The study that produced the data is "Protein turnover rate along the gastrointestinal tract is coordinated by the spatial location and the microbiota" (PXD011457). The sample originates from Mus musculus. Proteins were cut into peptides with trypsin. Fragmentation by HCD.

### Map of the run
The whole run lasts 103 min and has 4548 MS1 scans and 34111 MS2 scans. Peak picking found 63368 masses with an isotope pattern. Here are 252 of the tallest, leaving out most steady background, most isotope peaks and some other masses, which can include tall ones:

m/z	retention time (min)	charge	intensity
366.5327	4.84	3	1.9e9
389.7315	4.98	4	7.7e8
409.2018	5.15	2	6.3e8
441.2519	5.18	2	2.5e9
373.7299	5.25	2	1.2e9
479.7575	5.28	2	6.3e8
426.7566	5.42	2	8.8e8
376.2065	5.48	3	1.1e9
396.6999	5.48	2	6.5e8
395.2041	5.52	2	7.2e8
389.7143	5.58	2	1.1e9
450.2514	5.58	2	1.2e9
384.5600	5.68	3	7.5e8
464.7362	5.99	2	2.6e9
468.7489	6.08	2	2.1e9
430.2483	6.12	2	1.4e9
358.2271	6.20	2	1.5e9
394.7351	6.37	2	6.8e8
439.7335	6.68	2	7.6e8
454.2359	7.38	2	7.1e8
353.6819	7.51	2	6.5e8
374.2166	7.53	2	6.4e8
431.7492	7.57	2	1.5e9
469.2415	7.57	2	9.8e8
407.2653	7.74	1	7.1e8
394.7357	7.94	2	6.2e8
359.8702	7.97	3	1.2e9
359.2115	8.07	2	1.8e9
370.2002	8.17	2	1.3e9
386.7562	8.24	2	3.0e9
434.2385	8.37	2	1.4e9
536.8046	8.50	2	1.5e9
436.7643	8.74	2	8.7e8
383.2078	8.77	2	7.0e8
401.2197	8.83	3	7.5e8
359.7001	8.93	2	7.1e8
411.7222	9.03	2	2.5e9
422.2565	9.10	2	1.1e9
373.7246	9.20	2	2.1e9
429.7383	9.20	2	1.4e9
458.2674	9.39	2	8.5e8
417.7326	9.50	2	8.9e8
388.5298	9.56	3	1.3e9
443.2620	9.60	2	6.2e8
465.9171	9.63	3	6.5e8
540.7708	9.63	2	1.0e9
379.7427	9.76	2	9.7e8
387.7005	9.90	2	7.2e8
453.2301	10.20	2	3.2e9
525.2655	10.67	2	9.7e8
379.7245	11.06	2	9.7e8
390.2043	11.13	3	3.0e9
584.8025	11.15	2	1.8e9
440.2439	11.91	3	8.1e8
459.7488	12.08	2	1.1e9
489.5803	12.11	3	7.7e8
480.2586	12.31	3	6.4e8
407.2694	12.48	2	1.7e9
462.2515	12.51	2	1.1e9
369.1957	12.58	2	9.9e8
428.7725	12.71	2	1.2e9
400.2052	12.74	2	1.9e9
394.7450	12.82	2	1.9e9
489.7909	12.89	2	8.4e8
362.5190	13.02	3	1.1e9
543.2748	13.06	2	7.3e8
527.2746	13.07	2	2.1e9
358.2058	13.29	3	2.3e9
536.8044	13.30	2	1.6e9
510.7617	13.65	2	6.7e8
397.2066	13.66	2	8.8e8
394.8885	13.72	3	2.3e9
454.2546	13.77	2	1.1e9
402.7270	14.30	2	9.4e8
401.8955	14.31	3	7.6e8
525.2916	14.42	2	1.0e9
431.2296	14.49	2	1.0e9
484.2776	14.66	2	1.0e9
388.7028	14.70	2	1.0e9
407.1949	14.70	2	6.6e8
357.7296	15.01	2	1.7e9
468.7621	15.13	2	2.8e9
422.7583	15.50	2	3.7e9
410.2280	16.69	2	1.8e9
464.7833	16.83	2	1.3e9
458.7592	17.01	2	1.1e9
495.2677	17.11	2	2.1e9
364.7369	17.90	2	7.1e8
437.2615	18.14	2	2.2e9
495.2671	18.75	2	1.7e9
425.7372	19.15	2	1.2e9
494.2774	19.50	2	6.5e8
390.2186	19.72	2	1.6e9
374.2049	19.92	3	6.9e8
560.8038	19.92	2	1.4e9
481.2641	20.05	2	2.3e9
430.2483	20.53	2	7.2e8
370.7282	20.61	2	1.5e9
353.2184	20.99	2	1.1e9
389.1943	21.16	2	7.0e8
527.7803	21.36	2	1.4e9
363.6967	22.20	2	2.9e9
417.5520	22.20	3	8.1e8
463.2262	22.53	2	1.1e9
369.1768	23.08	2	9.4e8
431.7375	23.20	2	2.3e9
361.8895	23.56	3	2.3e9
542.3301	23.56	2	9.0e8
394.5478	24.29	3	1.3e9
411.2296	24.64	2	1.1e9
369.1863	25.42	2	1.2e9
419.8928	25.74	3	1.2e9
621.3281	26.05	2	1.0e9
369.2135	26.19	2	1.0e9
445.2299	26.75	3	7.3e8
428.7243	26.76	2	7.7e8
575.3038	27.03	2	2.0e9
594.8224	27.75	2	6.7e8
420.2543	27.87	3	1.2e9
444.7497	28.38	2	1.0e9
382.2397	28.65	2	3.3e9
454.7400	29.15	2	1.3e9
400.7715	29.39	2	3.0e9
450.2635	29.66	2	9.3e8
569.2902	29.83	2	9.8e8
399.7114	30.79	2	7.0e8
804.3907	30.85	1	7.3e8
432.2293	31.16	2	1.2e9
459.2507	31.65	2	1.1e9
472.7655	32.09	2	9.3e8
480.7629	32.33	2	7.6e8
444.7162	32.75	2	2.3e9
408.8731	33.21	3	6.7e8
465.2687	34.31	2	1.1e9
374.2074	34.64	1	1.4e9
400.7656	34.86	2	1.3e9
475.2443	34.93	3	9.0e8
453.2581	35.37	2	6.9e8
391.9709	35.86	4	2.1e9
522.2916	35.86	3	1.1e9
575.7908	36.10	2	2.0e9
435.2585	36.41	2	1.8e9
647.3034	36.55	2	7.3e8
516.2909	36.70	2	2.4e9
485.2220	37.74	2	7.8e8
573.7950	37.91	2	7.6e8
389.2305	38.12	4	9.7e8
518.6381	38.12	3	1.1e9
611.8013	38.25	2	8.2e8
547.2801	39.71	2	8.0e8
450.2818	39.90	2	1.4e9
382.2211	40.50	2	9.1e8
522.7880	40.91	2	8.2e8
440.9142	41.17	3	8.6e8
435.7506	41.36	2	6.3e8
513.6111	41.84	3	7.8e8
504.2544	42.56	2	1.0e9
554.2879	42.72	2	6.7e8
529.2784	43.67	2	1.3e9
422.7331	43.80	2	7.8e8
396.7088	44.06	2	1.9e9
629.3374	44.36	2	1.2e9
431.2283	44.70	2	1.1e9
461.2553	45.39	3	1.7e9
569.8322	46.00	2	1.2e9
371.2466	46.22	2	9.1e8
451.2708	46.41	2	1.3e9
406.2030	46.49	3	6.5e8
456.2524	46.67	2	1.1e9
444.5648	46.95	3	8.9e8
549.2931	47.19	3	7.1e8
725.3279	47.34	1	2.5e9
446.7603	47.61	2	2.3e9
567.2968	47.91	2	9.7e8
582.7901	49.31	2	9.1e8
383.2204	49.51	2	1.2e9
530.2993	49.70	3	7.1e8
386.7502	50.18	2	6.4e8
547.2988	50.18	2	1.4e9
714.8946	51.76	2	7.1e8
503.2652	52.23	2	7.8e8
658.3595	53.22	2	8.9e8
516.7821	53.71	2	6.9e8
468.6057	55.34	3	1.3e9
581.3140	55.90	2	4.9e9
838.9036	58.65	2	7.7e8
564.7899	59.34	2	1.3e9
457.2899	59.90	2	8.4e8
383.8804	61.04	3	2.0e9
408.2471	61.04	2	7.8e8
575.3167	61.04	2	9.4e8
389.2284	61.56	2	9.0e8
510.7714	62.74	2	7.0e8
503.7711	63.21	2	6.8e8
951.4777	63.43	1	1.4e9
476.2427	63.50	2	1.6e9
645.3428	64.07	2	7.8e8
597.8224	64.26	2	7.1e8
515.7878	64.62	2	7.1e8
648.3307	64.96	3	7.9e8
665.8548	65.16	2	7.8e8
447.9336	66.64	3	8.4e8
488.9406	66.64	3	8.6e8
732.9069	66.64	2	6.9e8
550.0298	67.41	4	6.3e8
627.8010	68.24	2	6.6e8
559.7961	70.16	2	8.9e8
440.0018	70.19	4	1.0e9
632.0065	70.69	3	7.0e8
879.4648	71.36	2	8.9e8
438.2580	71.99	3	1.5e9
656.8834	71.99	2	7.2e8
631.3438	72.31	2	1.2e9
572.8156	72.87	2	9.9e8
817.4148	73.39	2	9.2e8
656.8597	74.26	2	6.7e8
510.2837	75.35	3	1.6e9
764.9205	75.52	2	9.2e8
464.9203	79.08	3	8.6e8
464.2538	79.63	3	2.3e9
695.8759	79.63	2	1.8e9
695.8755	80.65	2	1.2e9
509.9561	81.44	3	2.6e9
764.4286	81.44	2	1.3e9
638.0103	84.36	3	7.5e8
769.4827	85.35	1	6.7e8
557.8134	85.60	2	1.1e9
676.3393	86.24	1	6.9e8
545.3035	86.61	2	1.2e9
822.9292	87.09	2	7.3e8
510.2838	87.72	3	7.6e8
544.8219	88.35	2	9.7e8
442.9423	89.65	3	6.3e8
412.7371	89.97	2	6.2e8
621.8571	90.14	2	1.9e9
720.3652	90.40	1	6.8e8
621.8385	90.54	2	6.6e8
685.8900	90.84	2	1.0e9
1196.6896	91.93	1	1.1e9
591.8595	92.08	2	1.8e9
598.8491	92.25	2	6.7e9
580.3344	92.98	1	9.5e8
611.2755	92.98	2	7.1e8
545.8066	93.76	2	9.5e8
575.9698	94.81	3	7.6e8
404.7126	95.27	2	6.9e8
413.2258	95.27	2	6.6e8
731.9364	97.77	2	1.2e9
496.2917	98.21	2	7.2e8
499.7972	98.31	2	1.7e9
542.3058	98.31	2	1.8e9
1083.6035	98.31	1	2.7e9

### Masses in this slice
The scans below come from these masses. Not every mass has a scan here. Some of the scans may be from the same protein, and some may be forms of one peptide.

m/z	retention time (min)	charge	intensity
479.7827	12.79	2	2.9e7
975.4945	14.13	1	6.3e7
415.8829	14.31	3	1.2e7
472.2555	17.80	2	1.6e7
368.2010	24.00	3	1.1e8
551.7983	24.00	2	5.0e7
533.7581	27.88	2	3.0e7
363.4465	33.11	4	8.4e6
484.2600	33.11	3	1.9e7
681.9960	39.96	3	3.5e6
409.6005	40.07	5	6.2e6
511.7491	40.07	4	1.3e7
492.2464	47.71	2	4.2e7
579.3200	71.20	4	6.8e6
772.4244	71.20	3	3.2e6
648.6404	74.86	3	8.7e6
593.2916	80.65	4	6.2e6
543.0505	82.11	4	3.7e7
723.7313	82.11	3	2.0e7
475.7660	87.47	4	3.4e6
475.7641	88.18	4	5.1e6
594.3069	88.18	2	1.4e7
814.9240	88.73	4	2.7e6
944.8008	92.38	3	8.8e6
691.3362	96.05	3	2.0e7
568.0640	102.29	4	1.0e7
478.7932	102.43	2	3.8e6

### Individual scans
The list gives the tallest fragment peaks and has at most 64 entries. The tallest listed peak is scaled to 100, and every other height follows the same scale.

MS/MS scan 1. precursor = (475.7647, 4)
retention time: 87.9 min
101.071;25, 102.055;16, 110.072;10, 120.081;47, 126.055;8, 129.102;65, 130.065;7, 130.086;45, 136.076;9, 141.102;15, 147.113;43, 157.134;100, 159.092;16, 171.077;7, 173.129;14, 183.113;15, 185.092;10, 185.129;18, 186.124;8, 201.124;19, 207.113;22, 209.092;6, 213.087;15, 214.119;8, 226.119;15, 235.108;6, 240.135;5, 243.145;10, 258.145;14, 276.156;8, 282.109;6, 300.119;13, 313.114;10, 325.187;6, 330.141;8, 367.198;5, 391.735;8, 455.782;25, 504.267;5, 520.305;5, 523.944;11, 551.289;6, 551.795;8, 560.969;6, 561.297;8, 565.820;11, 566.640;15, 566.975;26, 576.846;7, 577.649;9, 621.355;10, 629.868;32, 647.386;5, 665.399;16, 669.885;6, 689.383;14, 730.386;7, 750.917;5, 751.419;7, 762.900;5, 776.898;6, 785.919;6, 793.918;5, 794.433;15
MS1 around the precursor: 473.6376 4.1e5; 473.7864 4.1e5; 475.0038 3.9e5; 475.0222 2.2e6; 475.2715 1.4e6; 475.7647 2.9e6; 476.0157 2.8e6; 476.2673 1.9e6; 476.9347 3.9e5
Candidates, best first:
1) AIQSNQPERALRFLEK - strong, 90%
From: DnaJ homolog subfamily B member 12 (Dnajb12, Q9QYI4)
Peaks accounted for: 157.134 (a2); 129.102 (y1-H2O); 120.081 (immonium F); 130.086 (y1-NH3); 147.113 (y1); 629.868 (y10^2); 101.071 (immonium Q); 185.129 (b2); 102.055 (immonium E); 794.433 (y13^2); 258.145 (y2-H2O); 621.355 (y10-NH3^2); 276.156 (y2); 330.141 (QSN internal); 751.419 (y12^2 isotope); 785.919 (y13-NH3^2); 750.917 (y12^2)

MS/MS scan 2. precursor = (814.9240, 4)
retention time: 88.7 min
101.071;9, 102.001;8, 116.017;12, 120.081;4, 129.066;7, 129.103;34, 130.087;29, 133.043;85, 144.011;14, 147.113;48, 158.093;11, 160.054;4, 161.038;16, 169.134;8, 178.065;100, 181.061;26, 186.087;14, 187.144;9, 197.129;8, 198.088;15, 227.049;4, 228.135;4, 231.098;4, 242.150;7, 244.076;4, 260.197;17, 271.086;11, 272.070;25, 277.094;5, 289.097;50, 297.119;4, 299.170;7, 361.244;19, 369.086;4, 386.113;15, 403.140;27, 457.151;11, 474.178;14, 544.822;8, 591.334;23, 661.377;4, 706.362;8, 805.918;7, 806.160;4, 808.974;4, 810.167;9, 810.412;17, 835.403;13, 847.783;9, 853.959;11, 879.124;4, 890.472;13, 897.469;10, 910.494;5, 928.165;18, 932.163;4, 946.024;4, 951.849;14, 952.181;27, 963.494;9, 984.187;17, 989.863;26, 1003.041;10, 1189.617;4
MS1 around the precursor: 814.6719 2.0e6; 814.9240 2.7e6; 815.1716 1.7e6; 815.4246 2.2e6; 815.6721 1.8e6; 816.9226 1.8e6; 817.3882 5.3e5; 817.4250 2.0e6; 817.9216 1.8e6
Candidates, best first:
1) C[Carbamidomethyl]QNALQQVVARQGRPVVIC[Carbamidomethyl]DKEDTETIK selected as M+1 - strong, 85%
From: Glutamine--fructose-6-phosphate aminotransferase [isomerizing] 1 (Gfpt1, P47856)
Peaks accounted for: 133.043 (a1); 289.097 (b2); 147.113 (y1); 129.103 (y1-H2O); 130.087 (y1-NH3); 403.140 (b3); 952.181 (y25^3 isotope); 989.863 (y26^3); 272.070 (b2-NH3); 591.334 (y5); 361.244 (y3); 928.165 (y24^3); 810.412 (prec-NH3^4); 260.197 (y2); 386.113 (b3-NH3); 474.178 (b4); 186.087 (NA internal); 951.849 (y25^3); 890.472 (y23^3); 835.403 (y7); 457.151 (b4-NH3); 158.093 (NA-CO internal); 271.086 (b2-H2O); 101.071 (immonium Q); 810.167 (prec-H2O^4); 963.494 (y8); 847.783 (y22^3); 197.129 (PV internal); 706.362 (y6); 169.134 (PV-CO internal); 242.150 (LQ internal); 299.170 (NAL internal); 231.098 (TE internal); 228.135 (QV internal)

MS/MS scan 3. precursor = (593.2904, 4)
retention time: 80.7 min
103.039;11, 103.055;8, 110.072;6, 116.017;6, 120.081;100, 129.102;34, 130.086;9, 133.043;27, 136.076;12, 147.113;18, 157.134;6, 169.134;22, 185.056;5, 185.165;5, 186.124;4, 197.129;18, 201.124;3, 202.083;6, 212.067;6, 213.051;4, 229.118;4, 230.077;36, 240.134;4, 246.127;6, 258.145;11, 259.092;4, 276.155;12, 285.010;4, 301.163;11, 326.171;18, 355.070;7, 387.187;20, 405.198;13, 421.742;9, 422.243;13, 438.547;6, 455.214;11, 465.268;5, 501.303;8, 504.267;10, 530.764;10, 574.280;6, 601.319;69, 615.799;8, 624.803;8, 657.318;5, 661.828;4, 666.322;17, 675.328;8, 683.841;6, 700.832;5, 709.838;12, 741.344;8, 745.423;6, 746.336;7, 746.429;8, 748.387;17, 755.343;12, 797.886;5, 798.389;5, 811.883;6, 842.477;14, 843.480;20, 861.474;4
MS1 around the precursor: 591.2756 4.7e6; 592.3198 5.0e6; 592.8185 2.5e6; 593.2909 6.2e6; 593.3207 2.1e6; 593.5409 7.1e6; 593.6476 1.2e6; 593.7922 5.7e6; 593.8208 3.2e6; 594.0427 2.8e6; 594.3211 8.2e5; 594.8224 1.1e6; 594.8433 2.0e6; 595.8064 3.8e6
Candidates, best first:
1) KGSC[Carbamidomethyl]GLSRVDSTTC[Carbamidomethyl]LFPVEEK - very strong, 99%
From: Glutamine--fructose-6-phosphate aminotransferase [isomerizing] 1 (Gfpt1, P47856)
Peaks accounted for: 120.081 (immonium F); 601.319 (y5); 129.102 (y1-H2O); 133.043 (immonium C(cam)); 169.134 (PV-CO internal); 387.187 (y3-H2O); 147.113 (y1); 197.129 (PV internal); 326.171 (PVE internal); 748.387 (y6); 666.322 (b13-H2O^2); 405.198 (y3); 276.155 (y2); 755.343 (b14^2); 301.163 (y5^2); 455.214 (PVEE internal); 258.145 (y2-H2O); 530.764 (b10^2); 504.267 (y4); 130.086 (y1-NH3); 624.803 (b12^2); 675.328 (b13^2); 615.799 (b12-H2O^2); 746.336 (b14-H2O^2); 574.280 (b11^2); 811.883 (b15^2); 861.474 (y7); 229.118 (VE internal); 259.092 (EE internal); 186.124 (b2); 201.124 (LS internal)

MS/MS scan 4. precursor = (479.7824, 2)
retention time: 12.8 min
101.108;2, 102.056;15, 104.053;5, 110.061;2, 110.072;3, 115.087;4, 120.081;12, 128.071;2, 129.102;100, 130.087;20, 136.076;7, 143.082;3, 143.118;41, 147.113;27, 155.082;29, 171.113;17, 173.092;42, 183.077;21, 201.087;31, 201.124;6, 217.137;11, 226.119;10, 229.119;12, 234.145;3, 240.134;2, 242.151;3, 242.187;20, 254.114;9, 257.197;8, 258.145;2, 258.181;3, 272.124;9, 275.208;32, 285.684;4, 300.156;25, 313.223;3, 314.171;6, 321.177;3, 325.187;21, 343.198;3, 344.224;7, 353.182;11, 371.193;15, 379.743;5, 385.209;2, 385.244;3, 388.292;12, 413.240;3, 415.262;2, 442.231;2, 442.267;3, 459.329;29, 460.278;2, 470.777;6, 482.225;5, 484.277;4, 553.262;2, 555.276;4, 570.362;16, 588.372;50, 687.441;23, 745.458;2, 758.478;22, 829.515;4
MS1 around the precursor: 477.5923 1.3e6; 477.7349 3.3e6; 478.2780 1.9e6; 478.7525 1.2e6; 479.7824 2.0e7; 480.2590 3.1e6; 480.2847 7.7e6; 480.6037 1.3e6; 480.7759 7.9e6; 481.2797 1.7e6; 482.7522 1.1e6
Candidates, best first:
1) EAAVEALKK - very strong, 99%
From: NAD(P)H dehydrogenase [quinone] 1 (Nqo1, Q64669)
Peaks accounted for: 129.102 (y1-H2O); 588.372 (y5); 173.092 (a2); 143.118 (AV-CO internal); 275.208 (y2); 201.087 (b2); 459.329 (y4); 147.113 (y1); 300.156 (AVE internal); 687.441 (y6); 758.478 (y7); 183.077 (b2-H2O); 242.187 (LK internal); 130.087 (y1-NH3); 171.113 (AV internal); 570.362 (y5-H2O); 102.056 (a1); 371.193 (b4); 229.119 (VE internal); 388.292 (y3); 353.182 (b4-H2O); 254.114 (b3-H2O); 272.124 (b3); 257.197 (y2-H2O); 344.224 (y6^2); 201.124 (VE-CO internal); 314.171 (EAL internal); 470.777 (prec-H2O^2); 482.225 (b5-H2O); 379.743 (y7^2); 115.087 (AA-CO internal); 829.515 (y8); 285.684 (y5-H2O^2); 442.267 (EALK internal); 143.082 (AA internal); 413.240 (VEAL internal); 313.223 (ALK internal); 258.181 (y2-NH3); 343.198 (a4); 242.151 (AAV internal); 415.262 (y8^2); 101.108 (immonium K); 553.262 (b6-H2O)

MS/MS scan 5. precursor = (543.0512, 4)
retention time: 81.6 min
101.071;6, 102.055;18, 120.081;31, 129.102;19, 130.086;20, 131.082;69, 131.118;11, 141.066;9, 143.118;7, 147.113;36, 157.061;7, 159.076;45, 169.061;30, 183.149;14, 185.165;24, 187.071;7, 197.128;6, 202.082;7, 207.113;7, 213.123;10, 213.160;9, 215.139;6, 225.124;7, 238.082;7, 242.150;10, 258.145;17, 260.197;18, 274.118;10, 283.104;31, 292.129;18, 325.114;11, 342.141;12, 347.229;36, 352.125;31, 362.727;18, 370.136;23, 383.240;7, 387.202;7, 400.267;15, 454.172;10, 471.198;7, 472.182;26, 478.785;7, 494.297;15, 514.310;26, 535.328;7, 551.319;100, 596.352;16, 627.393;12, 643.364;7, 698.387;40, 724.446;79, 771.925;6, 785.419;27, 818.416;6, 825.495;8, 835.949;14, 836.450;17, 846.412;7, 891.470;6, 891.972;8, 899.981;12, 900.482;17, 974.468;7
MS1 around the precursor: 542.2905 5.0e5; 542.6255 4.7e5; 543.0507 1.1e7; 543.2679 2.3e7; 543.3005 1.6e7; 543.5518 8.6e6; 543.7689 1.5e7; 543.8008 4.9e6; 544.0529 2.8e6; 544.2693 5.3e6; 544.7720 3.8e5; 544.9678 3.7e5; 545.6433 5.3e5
Candidates, best first:
1) SAVLQEARVFNETPINPRK - very strong, 99%
From: Coatomer subunit gamma-1 (Copg1, Q9QZE5)
Peaks accounted for: 724.446 (y6); 131.082 (a2); 159.076 (b2); 147.113 (y1); 120.081 (immonium F); 514.310 (y4); 130.086 (y1-NH3); 129.102 (y1-H2O); 102.055 (immonium E); 362.727 (y6^2); 900.482 (y15^2 isotope); 836.450 (y14^2 isotope); 258.145 (b3); 400.267 (y3); 835.949 (y14^2); 627.393 (y5); 899.981 (y15^2); 141.066 (b2-H2O); 825.495 (y7); 891.972 (y15-NH3^2 isotope); 383.240 (y3-NH3); 891.470 (y15-NH3^2); 101.071 (immonium Q)

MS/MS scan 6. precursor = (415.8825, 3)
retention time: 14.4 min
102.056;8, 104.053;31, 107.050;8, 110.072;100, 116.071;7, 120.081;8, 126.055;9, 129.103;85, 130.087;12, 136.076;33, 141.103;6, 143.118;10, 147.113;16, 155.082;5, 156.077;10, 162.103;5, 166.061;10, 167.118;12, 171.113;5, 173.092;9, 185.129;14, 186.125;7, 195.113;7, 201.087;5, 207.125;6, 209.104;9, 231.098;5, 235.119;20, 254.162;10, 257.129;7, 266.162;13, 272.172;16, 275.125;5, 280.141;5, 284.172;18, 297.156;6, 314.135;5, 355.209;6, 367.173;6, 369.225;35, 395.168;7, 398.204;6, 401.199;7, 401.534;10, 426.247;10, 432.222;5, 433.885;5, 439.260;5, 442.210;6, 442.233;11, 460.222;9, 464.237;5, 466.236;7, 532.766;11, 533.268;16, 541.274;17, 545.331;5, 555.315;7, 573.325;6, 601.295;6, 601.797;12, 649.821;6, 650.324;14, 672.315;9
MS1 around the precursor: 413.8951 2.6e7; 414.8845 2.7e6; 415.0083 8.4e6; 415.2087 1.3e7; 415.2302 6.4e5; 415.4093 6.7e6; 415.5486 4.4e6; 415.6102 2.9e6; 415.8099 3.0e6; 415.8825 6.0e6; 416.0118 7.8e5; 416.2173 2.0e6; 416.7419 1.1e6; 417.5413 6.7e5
Candidates, best first:
1) KTETIMDAAHK selected as M+1 - very strong, 99%
From: Proline-serine-threonine phosphatase-interacting protein 2 (Pstpip2, Q99M15)
Peaks accounted for: 110.072 (immonium H); 129.103 (y1-H2O); 104.053 (immonium M); 284.172 (y2); 541.274 (y5); 147.113 (y1); 266.162 (y2-H2O); 130.087 (y1-NH3); 442.233 (b4-H2O); 426.247 (y4); 672.315 (y6); 102.056 (immonium E); 555.315 (b5-H2O); 401.199 (b7-H2O^2); 395.168 (DAAH internal); 355.209 (y3); 573.325 (b5); 545.331 (a5); 280.141 (AAH internal)

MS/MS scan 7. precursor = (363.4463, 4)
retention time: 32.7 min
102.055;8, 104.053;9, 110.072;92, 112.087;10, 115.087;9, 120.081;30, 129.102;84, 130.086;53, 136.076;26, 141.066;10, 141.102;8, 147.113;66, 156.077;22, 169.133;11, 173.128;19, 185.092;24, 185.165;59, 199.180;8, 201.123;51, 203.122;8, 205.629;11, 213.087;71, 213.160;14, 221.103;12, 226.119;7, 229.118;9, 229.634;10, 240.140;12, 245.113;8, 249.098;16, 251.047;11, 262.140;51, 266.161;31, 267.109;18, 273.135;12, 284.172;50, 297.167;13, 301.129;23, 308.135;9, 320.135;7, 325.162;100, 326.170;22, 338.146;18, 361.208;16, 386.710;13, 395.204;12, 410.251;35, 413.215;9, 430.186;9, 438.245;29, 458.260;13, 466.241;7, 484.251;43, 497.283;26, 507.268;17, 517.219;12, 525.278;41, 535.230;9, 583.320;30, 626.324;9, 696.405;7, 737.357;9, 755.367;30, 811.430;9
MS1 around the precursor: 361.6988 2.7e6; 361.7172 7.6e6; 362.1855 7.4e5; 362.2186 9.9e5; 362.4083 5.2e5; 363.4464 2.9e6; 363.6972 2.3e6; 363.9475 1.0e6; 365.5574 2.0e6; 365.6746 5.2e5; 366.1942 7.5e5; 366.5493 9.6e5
Candidates, best first:
1) EGRLSPDIVAEHK - very strong, 99%
From: NAD(P)H dehydrogenase [quinone] 1 (Nqo1, Q64669)
Peaks accounted for: 325.162 (b3-H2O); 110.072 (immonium H); 129.102 (y1-H2O); 147.113 (y1); 130.086 (y1-NH3); 284.172 (y2); 484.251 (y4); 525.278 (b5-H2O); 266.161 (y2-H2O); 755.367 (b7); 583.320 (y5); 438.245 (b4-H2O); 326.170 (PDI internal); 338.146 (AEH internal); 395.204 (y3-H2O); 112.087 (immonium R-NH3); 811.430 (y7); 737.357 (b7-H2O); 413.215 (y3); 102.055 (a1); 466.241 (y4-H2O); 696.405 (y6); 320.135 (AEH-H2O internal)

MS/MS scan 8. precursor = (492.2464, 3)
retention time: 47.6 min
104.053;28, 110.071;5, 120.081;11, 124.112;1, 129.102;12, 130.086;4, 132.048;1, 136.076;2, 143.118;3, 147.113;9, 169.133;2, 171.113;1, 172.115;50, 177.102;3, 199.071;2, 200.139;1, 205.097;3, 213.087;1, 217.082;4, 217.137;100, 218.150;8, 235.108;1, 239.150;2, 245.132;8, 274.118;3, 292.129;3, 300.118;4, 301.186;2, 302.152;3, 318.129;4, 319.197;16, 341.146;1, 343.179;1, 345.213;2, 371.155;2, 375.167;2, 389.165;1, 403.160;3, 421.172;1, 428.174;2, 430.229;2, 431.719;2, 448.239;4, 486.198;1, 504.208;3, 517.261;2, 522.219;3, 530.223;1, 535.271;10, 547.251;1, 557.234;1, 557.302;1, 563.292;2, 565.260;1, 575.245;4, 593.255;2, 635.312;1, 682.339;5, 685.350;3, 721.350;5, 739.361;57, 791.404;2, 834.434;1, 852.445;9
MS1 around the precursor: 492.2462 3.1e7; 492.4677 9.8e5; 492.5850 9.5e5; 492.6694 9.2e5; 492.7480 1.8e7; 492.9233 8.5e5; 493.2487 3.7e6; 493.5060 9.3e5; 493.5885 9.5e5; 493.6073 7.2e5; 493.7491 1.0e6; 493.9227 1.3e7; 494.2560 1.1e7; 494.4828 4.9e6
Candidates, best first: no confident match

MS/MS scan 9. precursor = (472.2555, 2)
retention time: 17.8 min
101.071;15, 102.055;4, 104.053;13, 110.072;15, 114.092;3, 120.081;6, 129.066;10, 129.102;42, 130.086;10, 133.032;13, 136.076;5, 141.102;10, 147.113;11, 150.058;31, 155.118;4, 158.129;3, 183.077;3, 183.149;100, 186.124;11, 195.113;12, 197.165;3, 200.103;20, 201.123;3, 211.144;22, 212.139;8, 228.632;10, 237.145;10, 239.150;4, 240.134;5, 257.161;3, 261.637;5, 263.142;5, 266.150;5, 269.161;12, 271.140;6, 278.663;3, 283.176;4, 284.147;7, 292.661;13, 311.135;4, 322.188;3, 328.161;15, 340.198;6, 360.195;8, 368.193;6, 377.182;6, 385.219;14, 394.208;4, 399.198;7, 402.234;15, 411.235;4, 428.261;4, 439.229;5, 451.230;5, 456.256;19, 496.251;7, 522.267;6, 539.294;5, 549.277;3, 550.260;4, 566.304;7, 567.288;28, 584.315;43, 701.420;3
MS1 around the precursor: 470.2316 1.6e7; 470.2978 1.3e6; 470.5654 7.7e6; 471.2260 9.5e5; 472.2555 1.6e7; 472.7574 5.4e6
Candidates, best first:
1) [Carbamidomethyl]-KAQAQPIM - strong, 85%
From: ATP synthase peripheral stalk subunit b, mitochondrial (Atp5pb, Q9CQQ7)
Peaks accounted for: 584.315 (b5); 150.058 (y1); 567.288 (b5-NH3); 456.256 (b4); 328.161 (QAQ internal); 101.071 (immonium Q); 385.219 (b3); 104.053 (immonium M); 292.661 (b5^2); 186.124 (b1); 228.632 (b4^2); 360.195 (y3); 399.198 (AQAQ internal); 566.304 (b5-H2O); 284.147 (b5-NH3^2); 271.140 (AQA internal); 368.193 (b3-NH3); 240.134 (b2-NH3); 263.142 (y2); 439.229 (b4-NH3); 428.261 (a4); 239.150 (b2-H2O); 257.161 (b2); 158.129 (a1)

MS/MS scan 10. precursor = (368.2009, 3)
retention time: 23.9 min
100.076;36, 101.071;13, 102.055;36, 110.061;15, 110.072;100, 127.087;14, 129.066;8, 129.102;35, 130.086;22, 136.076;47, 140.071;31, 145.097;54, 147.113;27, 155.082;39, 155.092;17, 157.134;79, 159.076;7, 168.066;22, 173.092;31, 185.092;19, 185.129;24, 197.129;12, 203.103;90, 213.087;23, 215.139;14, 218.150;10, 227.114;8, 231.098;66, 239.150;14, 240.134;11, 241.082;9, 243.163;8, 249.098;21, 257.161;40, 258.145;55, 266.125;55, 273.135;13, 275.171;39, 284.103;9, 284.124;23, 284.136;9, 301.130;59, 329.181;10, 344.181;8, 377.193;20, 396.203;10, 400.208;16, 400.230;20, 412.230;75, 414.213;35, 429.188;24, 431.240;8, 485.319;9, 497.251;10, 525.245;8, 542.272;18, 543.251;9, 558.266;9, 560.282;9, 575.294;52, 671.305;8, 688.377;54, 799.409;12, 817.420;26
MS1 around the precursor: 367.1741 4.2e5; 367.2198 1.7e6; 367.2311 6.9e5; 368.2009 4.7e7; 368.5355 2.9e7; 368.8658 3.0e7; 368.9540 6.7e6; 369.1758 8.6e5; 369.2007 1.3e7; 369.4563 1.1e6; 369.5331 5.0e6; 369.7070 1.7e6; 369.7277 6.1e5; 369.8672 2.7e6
Candidates, best first:
1) LATELYHQK - very strong, 99%
From: Glutamine--fructose-6-phosphate aminotransferase [isomerizing] 1 (Gfpt1, P47856)
Peaks accounted for: 110.072 (immonium H); 157.134 (a2); 412.230 (y3); 258.145 (y2-NH3); 688.377 (y5); 575.294 (y4); 136.076 (immonium Y); 257.161 (y2-H2O); 275.171 (y2); 102.055 (immonium E); 414.213 (LYH internal); 129.102 (y1-H2O); 147.113 (y1); 817.420 (y6); 185.129 (b2); 429.188 (YHQ internal); 130.086 (y1-NH3); 542.272 (LYHQ internal); 400.208 (y6-H2O^2); 101.071 (immonium Q); 799.409 (y6-H2O); 558.266 (y4-NH3); 344.181 (TEL internal)

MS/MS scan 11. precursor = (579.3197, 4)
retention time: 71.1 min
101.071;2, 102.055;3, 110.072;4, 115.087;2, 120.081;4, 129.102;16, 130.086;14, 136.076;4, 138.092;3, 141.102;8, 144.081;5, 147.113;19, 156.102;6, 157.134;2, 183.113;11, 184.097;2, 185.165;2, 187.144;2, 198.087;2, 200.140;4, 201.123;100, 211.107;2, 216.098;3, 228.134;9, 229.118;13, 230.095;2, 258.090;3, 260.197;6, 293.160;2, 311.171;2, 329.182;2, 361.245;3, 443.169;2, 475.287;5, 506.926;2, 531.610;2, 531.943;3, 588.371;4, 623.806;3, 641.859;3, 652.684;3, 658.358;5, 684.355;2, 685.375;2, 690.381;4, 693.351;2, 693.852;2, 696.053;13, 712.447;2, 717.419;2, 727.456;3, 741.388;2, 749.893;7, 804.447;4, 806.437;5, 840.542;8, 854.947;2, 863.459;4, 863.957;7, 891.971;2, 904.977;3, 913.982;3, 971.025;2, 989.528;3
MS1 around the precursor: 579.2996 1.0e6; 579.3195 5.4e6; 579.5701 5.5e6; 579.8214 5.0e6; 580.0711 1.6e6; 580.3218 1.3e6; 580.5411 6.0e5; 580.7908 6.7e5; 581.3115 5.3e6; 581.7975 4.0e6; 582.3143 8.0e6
Candidates, best first:
1) DLLNLSRKKPC[Carbamidomethyl]GQSEINTLK - very strong, 99%
From: Proline-serine-threonine phosphatase-interacting protein 2 (Pstpip2, Q99M15)
Peaks accounted for: 201.123 (a2); 147.113 (y1); 129.102 (y1-H2O); 130.086 (y1-NH3); 229.118 (b2); 696.053 (y18^3); 228.134 (LN internal); 863.957 (b15^2); 260.197 (y2); 475.287 (y4); 658.358 (y17^3); 804.447 (y7); 588.371 (y5); 200.140 (LN-CO internal); 361.245 (y3); 258.090 (PC[Carbamidomethyl] internal); 216.098 (QS internal); 102.055 (immonium E); 623.806 (y11^2); 989.528 (y9); 311.171 (INT-H2O internal); 443.169 (PC[Carbamidomethyl]GQ internal); 329.182 (INT internal); 198.087 (QS-H2O internal); 854.947 (b15-H2O^2); 230.095 (PC[Carbamidomethyl]-CO internal); 717.419 (y6); 101.071 (immonium Q); 211.107 (b2-H2O)

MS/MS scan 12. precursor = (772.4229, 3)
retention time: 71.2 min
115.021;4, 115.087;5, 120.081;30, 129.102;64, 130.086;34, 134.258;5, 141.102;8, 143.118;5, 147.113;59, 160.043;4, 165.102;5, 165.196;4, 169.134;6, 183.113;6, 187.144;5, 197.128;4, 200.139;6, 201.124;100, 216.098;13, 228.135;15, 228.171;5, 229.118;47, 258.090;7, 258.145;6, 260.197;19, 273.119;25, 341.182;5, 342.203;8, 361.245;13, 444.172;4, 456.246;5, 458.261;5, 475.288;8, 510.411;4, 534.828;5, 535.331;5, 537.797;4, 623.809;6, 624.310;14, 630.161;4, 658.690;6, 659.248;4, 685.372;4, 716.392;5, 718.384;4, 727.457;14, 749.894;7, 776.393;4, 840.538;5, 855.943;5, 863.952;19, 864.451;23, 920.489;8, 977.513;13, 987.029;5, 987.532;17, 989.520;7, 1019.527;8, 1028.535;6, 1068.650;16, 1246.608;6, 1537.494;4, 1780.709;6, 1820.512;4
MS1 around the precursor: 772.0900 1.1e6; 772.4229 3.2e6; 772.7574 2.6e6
Candidates, best first:
1) DLLNLSRKKPC[Carbamidomethyl]GQSEINTLK selected as M+1 - very strong, 99%
From: Proline-serine-threonine phosphatase-interacting protein 2 (Pstpip2, Q99M15)
Peaks accounted for: 201.124 (a2); 129.102 (y1-H2O); 147.113 (y1); 229.118 (b2); 130.086 (y1-NH3); 273.119 (GQS internal); 864.451 (b15^2 isotope); 260.197 (y2); 863.952 (b15^2); 987.532 (y17^2 isotope); 1068.650 (b9); 228.135 (LN internal); 624.310 (y11^2 isotope); 216.098 (QS internal); 361.245 (y3); 977.513 (b17^2); 1019.527 (b18-NH3^2); 920.489 (b16^2); 342.203 (b3); 475.288 (y4); 989.520 (y9); 258.090 (PC[Carbamidomethyl] internal); 623.809 (y11^2); 1246.608 (y11); 200.139 (LN-CO internal); 456.246 (b4); 535.331 (b9^2 isotope); 458.261 (y4-NH3); 987.029 (y17^2); 534.828 (b9^2); 659.248 (PC[Carbamidomethyl]GQSE internal)

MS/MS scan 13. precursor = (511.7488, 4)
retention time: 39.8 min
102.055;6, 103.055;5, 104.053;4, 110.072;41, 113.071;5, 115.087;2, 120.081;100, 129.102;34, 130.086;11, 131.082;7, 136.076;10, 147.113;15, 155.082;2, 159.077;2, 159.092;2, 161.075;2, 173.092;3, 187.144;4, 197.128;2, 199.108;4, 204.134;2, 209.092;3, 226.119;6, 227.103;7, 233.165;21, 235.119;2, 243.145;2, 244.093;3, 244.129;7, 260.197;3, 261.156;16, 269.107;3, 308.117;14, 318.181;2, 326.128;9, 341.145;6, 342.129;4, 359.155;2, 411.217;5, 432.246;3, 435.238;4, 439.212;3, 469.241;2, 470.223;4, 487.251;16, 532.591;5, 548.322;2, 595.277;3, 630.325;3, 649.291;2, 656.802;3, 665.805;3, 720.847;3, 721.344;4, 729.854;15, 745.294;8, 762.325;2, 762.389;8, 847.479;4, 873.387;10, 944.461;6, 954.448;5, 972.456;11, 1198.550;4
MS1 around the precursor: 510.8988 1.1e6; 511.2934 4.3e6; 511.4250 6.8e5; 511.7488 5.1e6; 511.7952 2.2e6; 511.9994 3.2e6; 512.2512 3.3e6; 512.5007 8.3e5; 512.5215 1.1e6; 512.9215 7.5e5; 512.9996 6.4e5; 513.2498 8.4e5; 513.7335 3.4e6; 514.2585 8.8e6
Candidates, best first:
1) FLGMHPC[Carbamidomethyl]ERSDKVPENK - strong, 90%
From: Coatomer subunit gamma-1 (Copg1, Q9QZE5)
Peaks accounted for: 120.081 (immonium F); 110.072 (immonium H); 129.102 (y1-H2O); 233.165 (a2); 487.251 (y4); 729.854 (y12^2); 147.113 (y1); 130.086 (y1-NH3); 326.128 (GMH internal); 745.294 (PC[Carbamidomethyl]ERSD internal); 244.129 (y4^2); 227.103 (PE internal); 131.082 (y2^2); 341.145 (PEN internal); 102.055 (immonium E); 532.591 (y13^3); 721.344 (y12-NH3^2); 470.223 (y4-NH3); 104.053 (immonium M); 199.108 (PE-CO internal); 244.093 (EN internal); 209.092 (PE-H2O internal); 595.277 (b15^3); 439.212 (LGMH internal); 720.847 (y12-H2O^2); 269.107 (MH internal); 469.241 (y4-H2O); 318.181 (b3); 235.119 (HP internal); 243.145 (y2-H2O); 197.128 (VP internal)

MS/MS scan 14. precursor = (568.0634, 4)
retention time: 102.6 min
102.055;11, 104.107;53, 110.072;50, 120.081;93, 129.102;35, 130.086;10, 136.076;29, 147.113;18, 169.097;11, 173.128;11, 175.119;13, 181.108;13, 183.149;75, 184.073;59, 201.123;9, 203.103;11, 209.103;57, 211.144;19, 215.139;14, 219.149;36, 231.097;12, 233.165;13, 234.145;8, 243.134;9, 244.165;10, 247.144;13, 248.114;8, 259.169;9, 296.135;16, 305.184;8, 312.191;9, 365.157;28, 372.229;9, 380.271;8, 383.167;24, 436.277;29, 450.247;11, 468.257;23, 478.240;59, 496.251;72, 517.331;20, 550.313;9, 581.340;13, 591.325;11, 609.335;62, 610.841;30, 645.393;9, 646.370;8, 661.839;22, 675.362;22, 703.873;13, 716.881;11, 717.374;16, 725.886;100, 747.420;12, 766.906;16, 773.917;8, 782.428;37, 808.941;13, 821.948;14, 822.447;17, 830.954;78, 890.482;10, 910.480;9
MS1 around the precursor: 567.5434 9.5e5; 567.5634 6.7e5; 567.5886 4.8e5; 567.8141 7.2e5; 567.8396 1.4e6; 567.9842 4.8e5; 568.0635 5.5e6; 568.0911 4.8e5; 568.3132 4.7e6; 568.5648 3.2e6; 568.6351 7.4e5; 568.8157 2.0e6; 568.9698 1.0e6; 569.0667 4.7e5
Candidates, best first:
1) HASSILPITEFSDITRRTPK - very strong, 99%
From: Lamina-associated polypeptide 2, isoforms beta/delta/epsilon/gamma (Tmpo, Q61029)
Peaks accounted for: 725.886 (y12^2); 120.081 (immonium F); 830.954 (y14^2); 183.149 (LP-CO internal); 496.251 (b5); 609.335 (b6); 478.240 (b5-H2O); 209.103 (b2); 110.072 (immonium H); 782.428 (y13^2); 129.102 (y1-H2O); 610.841 (y10^2); 436.277 (y7^2); 365.157 (b4-H2O); 383.167 (b4); 468.257 (a5); 675.362 (y11^2); 211.144 (LP internal); 147.113 (y1); 822.447 (y14-NH3^2); 717.374 (y12-NH3^2); 296.135 (b3); 821.948 (y14-H2O^2); 215.139 (IT internal); 581.340 (a6); 181.108 (a2); 231.097 (TE internal); 591.325 (b6-H2O); 716.881 (y12-H2O^2); 102.055 (immonium E); 203.103 (TE-CO internal); 173.128 (SI-CO internal); 244.165 (y2); 130.086 (y1-NH3); 312.191 (PIT internal); 201.123 (SI internal); 773.917 (y13-NH3^2)

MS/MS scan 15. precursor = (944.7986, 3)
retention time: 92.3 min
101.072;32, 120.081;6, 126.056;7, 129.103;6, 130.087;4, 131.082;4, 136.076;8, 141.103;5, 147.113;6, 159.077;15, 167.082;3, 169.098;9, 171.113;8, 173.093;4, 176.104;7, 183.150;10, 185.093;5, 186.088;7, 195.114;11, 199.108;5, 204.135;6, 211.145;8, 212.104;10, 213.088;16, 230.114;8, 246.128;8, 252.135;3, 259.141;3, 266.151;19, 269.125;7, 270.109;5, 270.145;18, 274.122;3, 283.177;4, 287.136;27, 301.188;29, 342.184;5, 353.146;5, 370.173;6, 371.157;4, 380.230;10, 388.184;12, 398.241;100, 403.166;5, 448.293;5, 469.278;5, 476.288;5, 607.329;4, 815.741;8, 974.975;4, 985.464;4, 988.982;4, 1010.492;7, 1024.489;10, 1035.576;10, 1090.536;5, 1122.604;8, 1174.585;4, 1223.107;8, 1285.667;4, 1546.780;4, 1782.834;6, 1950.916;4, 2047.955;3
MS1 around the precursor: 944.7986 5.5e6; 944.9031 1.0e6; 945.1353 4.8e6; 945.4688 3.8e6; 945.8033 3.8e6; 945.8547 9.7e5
Candidates, best first:
1) TGQTPPAPIMYENFYSPQRNAAPPGK - very strong, 99%
From: Proline-serine-threonine phosphatase-interacting protein 2 (Pstpip2, Q99M15)
Peaks accounted for: 398.241 (y4); 101.072 (immonium Q); 301.188 (y3); 287.136 (b3); 266.151 (PPA internal); 159.077 (b2); 388.184 (b4); 195.114 (PP internal); 212.104 (QT-H2O internal); 183.150 (PI-CO internal); 1035.576 (y10); 380.230 (y4-H2O); 169.098 (PA internal); 136.076 (immonium Y); 171.113 (TP-CO internal); 230.114 (QT internal); 211.145 (PI internal); 1122.604 (y11); 1223.107 (y22^2); 269.125 (b3-H2O); 186.088 (GQ internal); 147.113 (y1); 120.081 (immonium F); 370.173 (b4-H2O); 204.135 (y2); 129.103 (y1-H2O); 141.103 (PA-CO internal); 185.093 (SP internal); 342.184 (PIM internal); 469.278 (y5); 270.109 (b3-NH3); 199.108 (TP internal); 1090.536 (y19^2); 476.288 (PPAPI internal); 1285.667 (y12); 131.082 (a2); 283.177 (y3-H2O); 1174.585 (y21^2); 130.087 (y1-NH3); 607.329 (PPAPIM internal); 1546.780 (y14); 371.157 (b4-NH3); 985.464 (y17^2); 167.082 (SP-H2O internal); 252.135 (PPG internal); 259.141 (a3)

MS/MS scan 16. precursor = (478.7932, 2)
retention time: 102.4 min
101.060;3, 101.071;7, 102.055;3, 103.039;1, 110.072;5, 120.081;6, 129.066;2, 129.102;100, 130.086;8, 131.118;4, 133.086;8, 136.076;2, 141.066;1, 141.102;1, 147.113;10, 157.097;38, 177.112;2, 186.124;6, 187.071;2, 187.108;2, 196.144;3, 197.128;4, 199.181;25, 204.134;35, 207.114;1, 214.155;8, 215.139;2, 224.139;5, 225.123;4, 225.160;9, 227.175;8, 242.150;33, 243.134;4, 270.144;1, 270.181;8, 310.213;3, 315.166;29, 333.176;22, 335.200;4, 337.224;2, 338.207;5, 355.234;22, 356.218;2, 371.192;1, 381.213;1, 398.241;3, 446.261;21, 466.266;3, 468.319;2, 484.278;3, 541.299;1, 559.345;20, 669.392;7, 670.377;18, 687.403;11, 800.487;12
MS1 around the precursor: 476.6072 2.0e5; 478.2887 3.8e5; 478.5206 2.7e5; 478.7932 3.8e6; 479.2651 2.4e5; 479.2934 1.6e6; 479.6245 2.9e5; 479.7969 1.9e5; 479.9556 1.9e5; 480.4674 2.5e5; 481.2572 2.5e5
Candidates, best first:
1) [Carbamyl]-IIQLIEGK - strong, 90%
From: 3'(2'),5'-bisphosphate nucleotidase 1 (Bpnt1, Q9Z0S1)
Peaks accounted for: 129.102 (a1); 157.097 (b1); 204.134 (y2); 242.150 (IQ internal); 315.166 (y3-H2O); 199.181 (LI-CO internal); 333.176 (y3); 355.234 (IQL internal); 446.261 (y4); 559.345 (y5); 670.377 (y6-NH3); 800.487 (y7); 687.403 (y6); 147.113 (y1); 130.086 (y1-NH3); 227.175 (LI internal); 270.181 (b2); 214.155 (IQ-CO internal); 101.071 (immonium Q); 669.392 (y6-H2O); 186.124 (y2-H2O); 338.207 (LIE-H2O internal); 335.200 (y6-H2O^2); 225.123 (IE-H2O internal); 243.134 (IE internal); 484.278 (QLIE internal); 398.241 (b3); 102.055 (immonium E); 468.319 (IQLI internal); 356.218 (LIE internal); 187.108 (y2-NH3); 215.139 (IE-CO internal); 187.071 (EG internal); 381.213 (b3-NH3)

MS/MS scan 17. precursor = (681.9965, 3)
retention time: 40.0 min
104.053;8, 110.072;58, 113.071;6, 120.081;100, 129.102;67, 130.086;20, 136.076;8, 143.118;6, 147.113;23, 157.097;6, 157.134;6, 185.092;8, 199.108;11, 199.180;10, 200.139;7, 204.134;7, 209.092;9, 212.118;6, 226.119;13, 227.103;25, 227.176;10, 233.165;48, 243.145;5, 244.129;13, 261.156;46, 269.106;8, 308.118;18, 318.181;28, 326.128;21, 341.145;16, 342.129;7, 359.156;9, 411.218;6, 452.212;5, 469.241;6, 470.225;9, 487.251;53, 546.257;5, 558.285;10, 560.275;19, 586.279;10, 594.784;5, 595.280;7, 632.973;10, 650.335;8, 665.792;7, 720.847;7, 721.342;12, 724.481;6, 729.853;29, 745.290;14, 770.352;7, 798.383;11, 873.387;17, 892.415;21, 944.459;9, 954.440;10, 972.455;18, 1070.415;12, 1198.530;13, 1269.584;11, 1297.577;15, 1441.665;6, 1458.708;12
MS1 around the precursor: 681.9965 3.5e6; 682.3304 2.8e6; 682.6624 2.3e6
The same neutral mass as scan 13, at another charge and at about the same time. The peaks in common include scan 13's b3, y1, y4, y4^2 and y12^2.
Candidates, best first:
1) FLGMHPC[Carbamidomethyl]ERSDKVPENK - very strong, 99%
From: Coatomer subunit gamma-1 (Copg1, Q9QZE5)
Peaks accounted for: 120.081 (immonium F); 129.102 (y1-H2O); 110.072 (immonium H); 487.251 (y4); 233.165 (a2); 261.156 (b2); 729.853 (y12^2); 318.181 (b3); 227.103 (PE internal); 147.113 (y1); 326.128 (GMH internal); 892.415 (b15^2); 130.086 (y1-NH3); 341.145 (PEN internal); 745.290 (PC[Carbamidomethyl]ERSD internal); 244.129 (y4^2); 1458.708 (y12); 721.342 (y12-NH3^2); 199.108 (PE-CO internal); 798.383 (y13^2); 586.279 (b5); 632.973 (y16^3); 558.285 (a5); 209.092 (PE-H2O internal); 470.225 (y4-NH3); 269.106 (MH internal); 104.053 (immonium M); 595.280 (y15^3); 665.792 (b11^2); 720.847 (y12-H2O^2); 469.241 (y4-H2O); 1441.665 (y12-NH3); 243.145 (y2-H2O)

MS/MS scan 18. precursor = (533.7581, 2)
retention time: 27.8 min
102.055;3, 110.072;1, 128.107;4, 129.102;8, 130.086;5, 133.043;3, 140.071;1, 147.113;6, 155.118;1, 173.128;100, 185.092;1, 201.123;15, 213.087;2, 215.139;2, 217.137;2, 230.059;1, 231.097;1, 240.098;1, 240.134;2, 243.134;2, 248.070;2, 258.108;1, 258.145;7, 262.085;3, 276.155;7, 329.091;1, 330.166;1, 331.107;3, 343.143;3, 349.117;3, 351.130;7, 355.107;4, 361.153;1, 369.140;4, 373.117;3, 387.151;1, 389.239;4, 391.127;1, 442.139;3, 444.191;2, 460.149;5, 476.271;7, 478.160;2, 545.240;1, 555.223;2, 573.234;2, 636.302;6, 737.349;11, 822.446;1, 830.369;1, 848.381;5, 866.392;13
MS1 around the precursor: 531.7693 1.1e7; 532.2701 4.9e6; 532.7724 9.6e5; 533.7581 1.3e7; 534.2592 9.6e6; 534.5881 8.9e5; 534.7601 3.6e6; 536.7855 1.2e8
Candidates, best first:
1) SLETC[Carbamidomethyl]SIEK - very strong, 99%
From: Proline-serine-threonine phosphatase-interacting protein 2 (Pstpip2, Q99M15)
Peaks accounted for: 173.128 (a2); 201.123 (b2); 866.392 (y7); 737.349 (y6); 129.102 (y1-H2O); 258.145 (y2-H2O); 276.155 (y2); 476.271 (y4); 147.113 (y1); 636.302 (y5); 848.381 (y7-H2O); 130.086 (y1-NH3); 389.239 (y3); 373.117 (ETC[Carbamidomethyl]-H2O internal); 133.043 (immonium C(cam)); 102.055 (immonium E); 343.143 (C[Carbamidomethyl]SI-H2O internal); 331.107 (TC[Carbamidomethyl]S-H2O internal); 349.117 (TC[Carbamidomethyl]S internal); 262.085 (TC[Carbamidomethyl] internal); 215.139 (LE-CO internal); 213.087 (ET-H2O internal); 243.134 (LE internal); 573.234 (b5-H2O); 478.160 (ETC[Carbamidomethyl]S internal); 248.070 (C[Carbamidomethyl]S internal); 361.153 (C[Carbamidomethyl]SI internal); 230.059 (C[Carbamidomethyl]S-H2O internal); 330.166 (b3); 391.127 (ETC[Carbamidomethyl] internal); 231.097 (ET internal)

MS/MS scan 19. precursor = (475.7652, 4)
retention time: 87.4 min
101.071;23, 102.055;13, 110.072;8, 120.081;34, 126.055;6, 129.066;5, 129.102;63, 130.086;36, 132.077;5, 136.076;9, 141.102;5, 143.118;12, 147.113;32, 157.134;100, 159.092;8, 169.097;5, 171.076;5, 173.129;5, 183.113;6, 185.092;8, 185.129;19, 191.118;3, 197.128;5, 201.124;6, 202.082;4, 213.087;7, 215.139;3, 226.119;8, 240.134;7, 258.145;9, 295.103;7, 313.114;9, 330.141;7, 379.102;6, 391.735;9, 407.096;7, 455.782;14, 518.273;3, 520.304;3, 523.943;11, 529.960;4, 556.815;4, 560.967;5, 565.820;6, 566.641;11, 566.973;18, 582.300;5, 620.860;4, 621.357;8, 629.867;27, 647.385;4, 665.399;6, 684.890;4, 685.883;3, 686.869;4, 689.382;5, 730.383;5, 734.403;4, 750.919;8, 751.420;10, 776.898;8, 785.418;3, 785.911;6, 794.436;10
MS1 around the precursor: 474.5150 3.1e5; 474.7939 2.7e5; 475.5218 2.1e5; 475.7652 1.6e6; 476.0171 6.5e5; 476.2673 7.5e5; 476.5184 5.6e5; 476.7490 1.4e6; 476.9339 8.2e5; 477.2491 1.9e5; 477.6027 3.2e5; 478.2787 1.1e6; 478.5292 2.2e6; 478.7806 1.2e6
Same precursor as scan 1. The peaks in common include scan 1's b2, y1, y10^2, y12^2 and y13^2.
Candidates, best first:
1) AIQSNQPERALRFLEK - strong, 90%
From: DnaJ homolog subfamily B member 12 (Dnajb12, Q9QYI4)
Peaks accounted for: 157.134 (a2); 129.102 (y1-H2O); 130.086 (y1-NH3); 120.081 (immonium F); 147.113 (y1); 629.867 (y10^2); 101.071 (immonium Q); 185.129 (b2); 102.055 (immonium E); 751.420 (y12^2 isotope); 794.436 (y13^2); 258.145 (y2-H2O); 750.919 (y12^2); 621.357 (y10-NH3^2); 226.119 (QP internal); 330.141 (QSN internal); 684.890 (y11-H2O^2); 620.860 (y10-H2O^2); 202.082 (SN internal); 529.960 (y13^3)

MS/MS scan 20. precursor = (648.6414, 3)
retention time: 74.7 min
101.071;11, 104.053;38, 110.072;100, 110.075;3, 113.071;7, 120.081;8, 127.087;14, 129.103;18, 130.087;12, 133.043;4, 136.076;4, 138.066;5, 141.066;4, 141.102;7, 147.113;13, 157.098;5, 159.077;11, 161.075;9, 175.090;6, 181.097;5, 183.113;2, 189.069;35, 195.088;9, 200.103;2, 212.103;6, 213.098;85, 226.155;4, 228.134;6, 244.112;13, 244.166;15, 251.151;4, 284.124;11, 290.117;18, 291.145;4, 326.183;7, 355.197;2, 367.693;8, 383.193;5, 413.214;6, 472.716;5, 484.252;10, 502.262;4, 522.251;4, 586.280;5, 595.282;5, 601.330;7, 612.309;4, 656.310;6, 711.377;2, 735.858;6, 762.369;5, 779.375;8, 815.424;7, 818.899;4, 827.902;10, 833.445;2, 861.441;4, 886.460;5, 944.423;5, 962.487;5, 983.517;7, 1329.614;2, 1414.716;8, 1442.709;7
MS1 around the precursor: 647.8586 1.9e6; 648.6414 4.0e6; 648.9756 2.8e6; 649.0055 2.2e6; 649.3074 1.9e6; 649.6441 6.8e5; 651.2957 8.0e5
Candidates, best first:
1) MGTPSC[Carbamidomethyl]NRLSEVQASLHG - very strong, 99%
From: DnaJ homolog subfamily B member 12 (Dnajb12, Q9QYI4)
Peaks accounted for: 110.072 (immonium H); 213.098 (y2); 104.053 (immonium M); 189.069 (b2); 290.117 (b3); 101.071 (immonium Q); 159.077 (GT internal); 827.902 (y15^2); 484.252 (y5); 195.088 (y2-H2O); 161.075 (a2); 779.375 (y14^2); 326.183 (y3); 413.214 (y4); 228.134 (VQ internal); 735.858 (y13^2); 595.282 (y6-NH3); 251.151 (LH internal); 612.309 (y6); 133.043 (immonium C(cam)); 818.899 (y15-H2O^2); 141.066 (GT-H2O internal); 200.103 (QA internal); 711.377 (y7)
Likely interfering peptide: LGC[Carbamidomethyl]RQFVTPADVVSGNPK, charge 3, m/z 649.00; its peaks: 147.113 (y1); 244.166 (y2); 502.262 (y5); 601.330 (y6); 762.369 (b6); 815.424 (y8); 861.441 (b7); 886.460 (y9); 962.487 (b8); 983.517 (y10)

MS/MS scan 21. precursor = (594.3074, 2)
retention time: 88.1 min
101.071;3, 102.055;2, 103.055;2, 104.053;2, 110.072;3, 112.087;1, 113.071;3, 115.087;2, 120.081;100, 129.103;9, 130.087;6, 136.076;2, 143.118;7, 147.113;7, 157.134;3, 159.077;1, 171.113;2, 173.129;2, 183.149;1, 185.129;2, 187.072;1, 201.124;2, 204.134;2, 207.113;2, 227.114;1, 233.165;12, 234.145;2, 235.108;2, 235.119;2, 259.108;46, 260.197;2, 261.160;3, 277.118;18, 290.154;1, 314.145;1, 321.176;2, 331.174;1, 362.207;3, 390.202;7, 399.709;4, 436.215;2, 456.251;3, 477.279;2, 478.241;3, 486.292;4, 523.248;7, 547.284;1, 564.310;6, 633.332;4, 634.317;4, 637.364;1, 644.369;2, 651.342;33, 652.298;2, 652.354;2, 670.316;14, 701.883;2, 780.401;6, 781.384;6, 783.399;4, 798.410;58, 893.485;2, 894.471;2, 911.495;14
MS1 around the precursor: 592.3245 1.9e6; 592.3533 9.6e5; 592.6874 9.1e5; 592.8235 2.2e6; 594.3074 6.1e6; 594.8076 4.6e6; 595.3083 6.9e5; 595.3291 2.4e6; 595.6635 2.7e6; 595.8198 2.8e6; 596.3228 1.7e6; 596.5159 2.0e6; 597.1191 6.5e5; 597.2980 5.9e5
Candidates, best first:
1) [Acetyl]-SFLFSSRSSK - very strong, 99%
From: MOB kinase activator 1A (Mob1a, Q921Y0)
Peaks accounted for: 120.081 (immonium F); 798.410 (y7); 259.108 (b2-H2O); 651.342 (y6); 277.118 (b2); 911.495 (y8); 233.165 (FL-CO internal); 129.103 (y1-H2O); 147.113 (y1); 390.202 (b3); 564.310 (y5); 781.384 (y7-NH3); 780.401 (y7-H2O); 130.087 (y1-NH3); 399.709 (y7^2); 633.332 (y6-H2O); 634.317 (y6-NH3); 456.251 (y8^2); 261.160 (FL internal); 362.207 (a3); 478.241 (FSSR internal); 235.108 (FS internal); 321.176 (y3); 234.145 (y2); 102.055 (a1); 894.471 (y8-NH3); 893.485 (y8-H2O); 207.113 (FS-CO internal); 477.279 (y4); 112.087 (immonium R-NH3); 331.174 (SSR internal); 547.284 (y5-NH3)

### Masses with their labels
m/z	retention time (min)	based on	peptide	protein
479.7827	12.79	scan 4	EAAVEALKK	Nqo1
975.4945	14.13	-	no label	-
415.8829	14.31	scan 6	KTETIMDAAHK selected as M+1	Pstpip2
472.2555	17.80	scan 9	[Carbamidomethyl]-KAQAQPIM	Atp5pb
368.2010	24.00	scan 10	LATELYHQK	Gfpt1
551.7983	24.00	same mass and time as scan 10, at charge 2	LATELYHQK	Gfpt1
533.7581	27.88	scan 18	SLETC[Carbamidomethyl]SIEK	Pstpip2
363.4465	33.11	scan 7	EGRLSPDIVAEHK	Nqo1
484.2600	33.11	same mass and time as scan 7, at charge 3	EGRLSPDIVAEHK	Nqo1
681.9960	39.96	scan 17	FLGMHPC[Carbamidomethyl]ERSDKVPENK	Copg1
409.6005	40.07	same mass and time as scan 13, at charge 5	FLGMHPC[Carbamidomethyl]ERSDKVPENK	Copg1
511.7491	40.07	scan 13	FLGMHPC[Carbamidomethyl]ERSDKVPENK	Copg1
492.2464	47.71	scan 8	no label	-
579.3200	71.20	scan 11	DLLNLSRKKPC[Carbamidomethyl]GQSEINTLK	Pstpip2
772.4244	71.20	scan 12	DLLNLSRKKPC[Carbamidomethyl]GQSEINTLK selected as M+1	Pstpip2
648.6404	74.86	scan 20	MGTPSC[Carbamidomethyl]NRLSEVQASLHG	Dnajb12
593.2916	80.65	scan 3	KGSC[Carbamidomethyl]GLSRVDSTTC[Carbamidomethyl]LFPVEEK	Gfpt1
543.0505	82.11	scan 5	SAVLQEARVFNETPINPRK	Copg1
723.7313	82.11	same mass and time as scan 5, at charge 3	SAVLQEARVFNETPINPRK	Copg1
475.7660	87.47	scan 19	AIQSNQPERALRFLEK	Dnajb12
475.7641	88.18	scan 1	AIQSNQPERALRFLEK	Dnajb12
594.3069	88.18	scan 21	[Acetyl]-SFLFSSRSSK	Mob1a
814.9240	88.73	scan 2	C[Carbamidomethyl]QNALQQVVARQGRPVVIC[Carbamidomethyl]DKEDTETIK selected as M+1	Gfpt1
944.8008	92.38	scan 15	TGQTPPAPIMYENFYSPQRNAAPPGK	Pstpip2
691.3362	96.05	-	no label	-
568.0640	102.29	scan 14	HASSILPITEFSDITRRTPK	Tmpo
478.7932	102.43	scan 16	[Carbamyl]-IIQLIEGK	Bpnt1

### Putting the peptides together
- Scans 1, 19 and 20: 2 peptides of DnaJ homolog subfamily B member 12 (Dnajb12, Q9QYI4). These scans cover residues 18-33 and 359-376 of its 376 residues.
- Scans 2, 3 and 10: 3 peptides of Glutamine--fructose-6-phosphate aminotransferase [isomerizing] 1 (Gfpt1, P47856). These scans cover residues 249-269, 546-554 and 618-645 of its 697 residues.
- Scans 4 and 7: 2 peptides of NAD(P)H dehydrogenase [quinone] 1 (Nqo1, Q64669). These scans cover residues 24-32 and 78-90 of its 274 residues.
- Scans 5, 13 and 17: 2 peptides of Coatomer subunit gamma-1 (Copg1, Q9QZE5). These scans cover residues 25-43 and 807-823 of its 874 residues.
- Scans 6, 11, 12, 15 and 18: 4 peptides of Proline-serine-threonine phosphatase-interacting protein 2 (Pstpip2, Q99M15). These scans cover residues 55-74, 118-128, 255-263 and 274-299 of its 334 residues.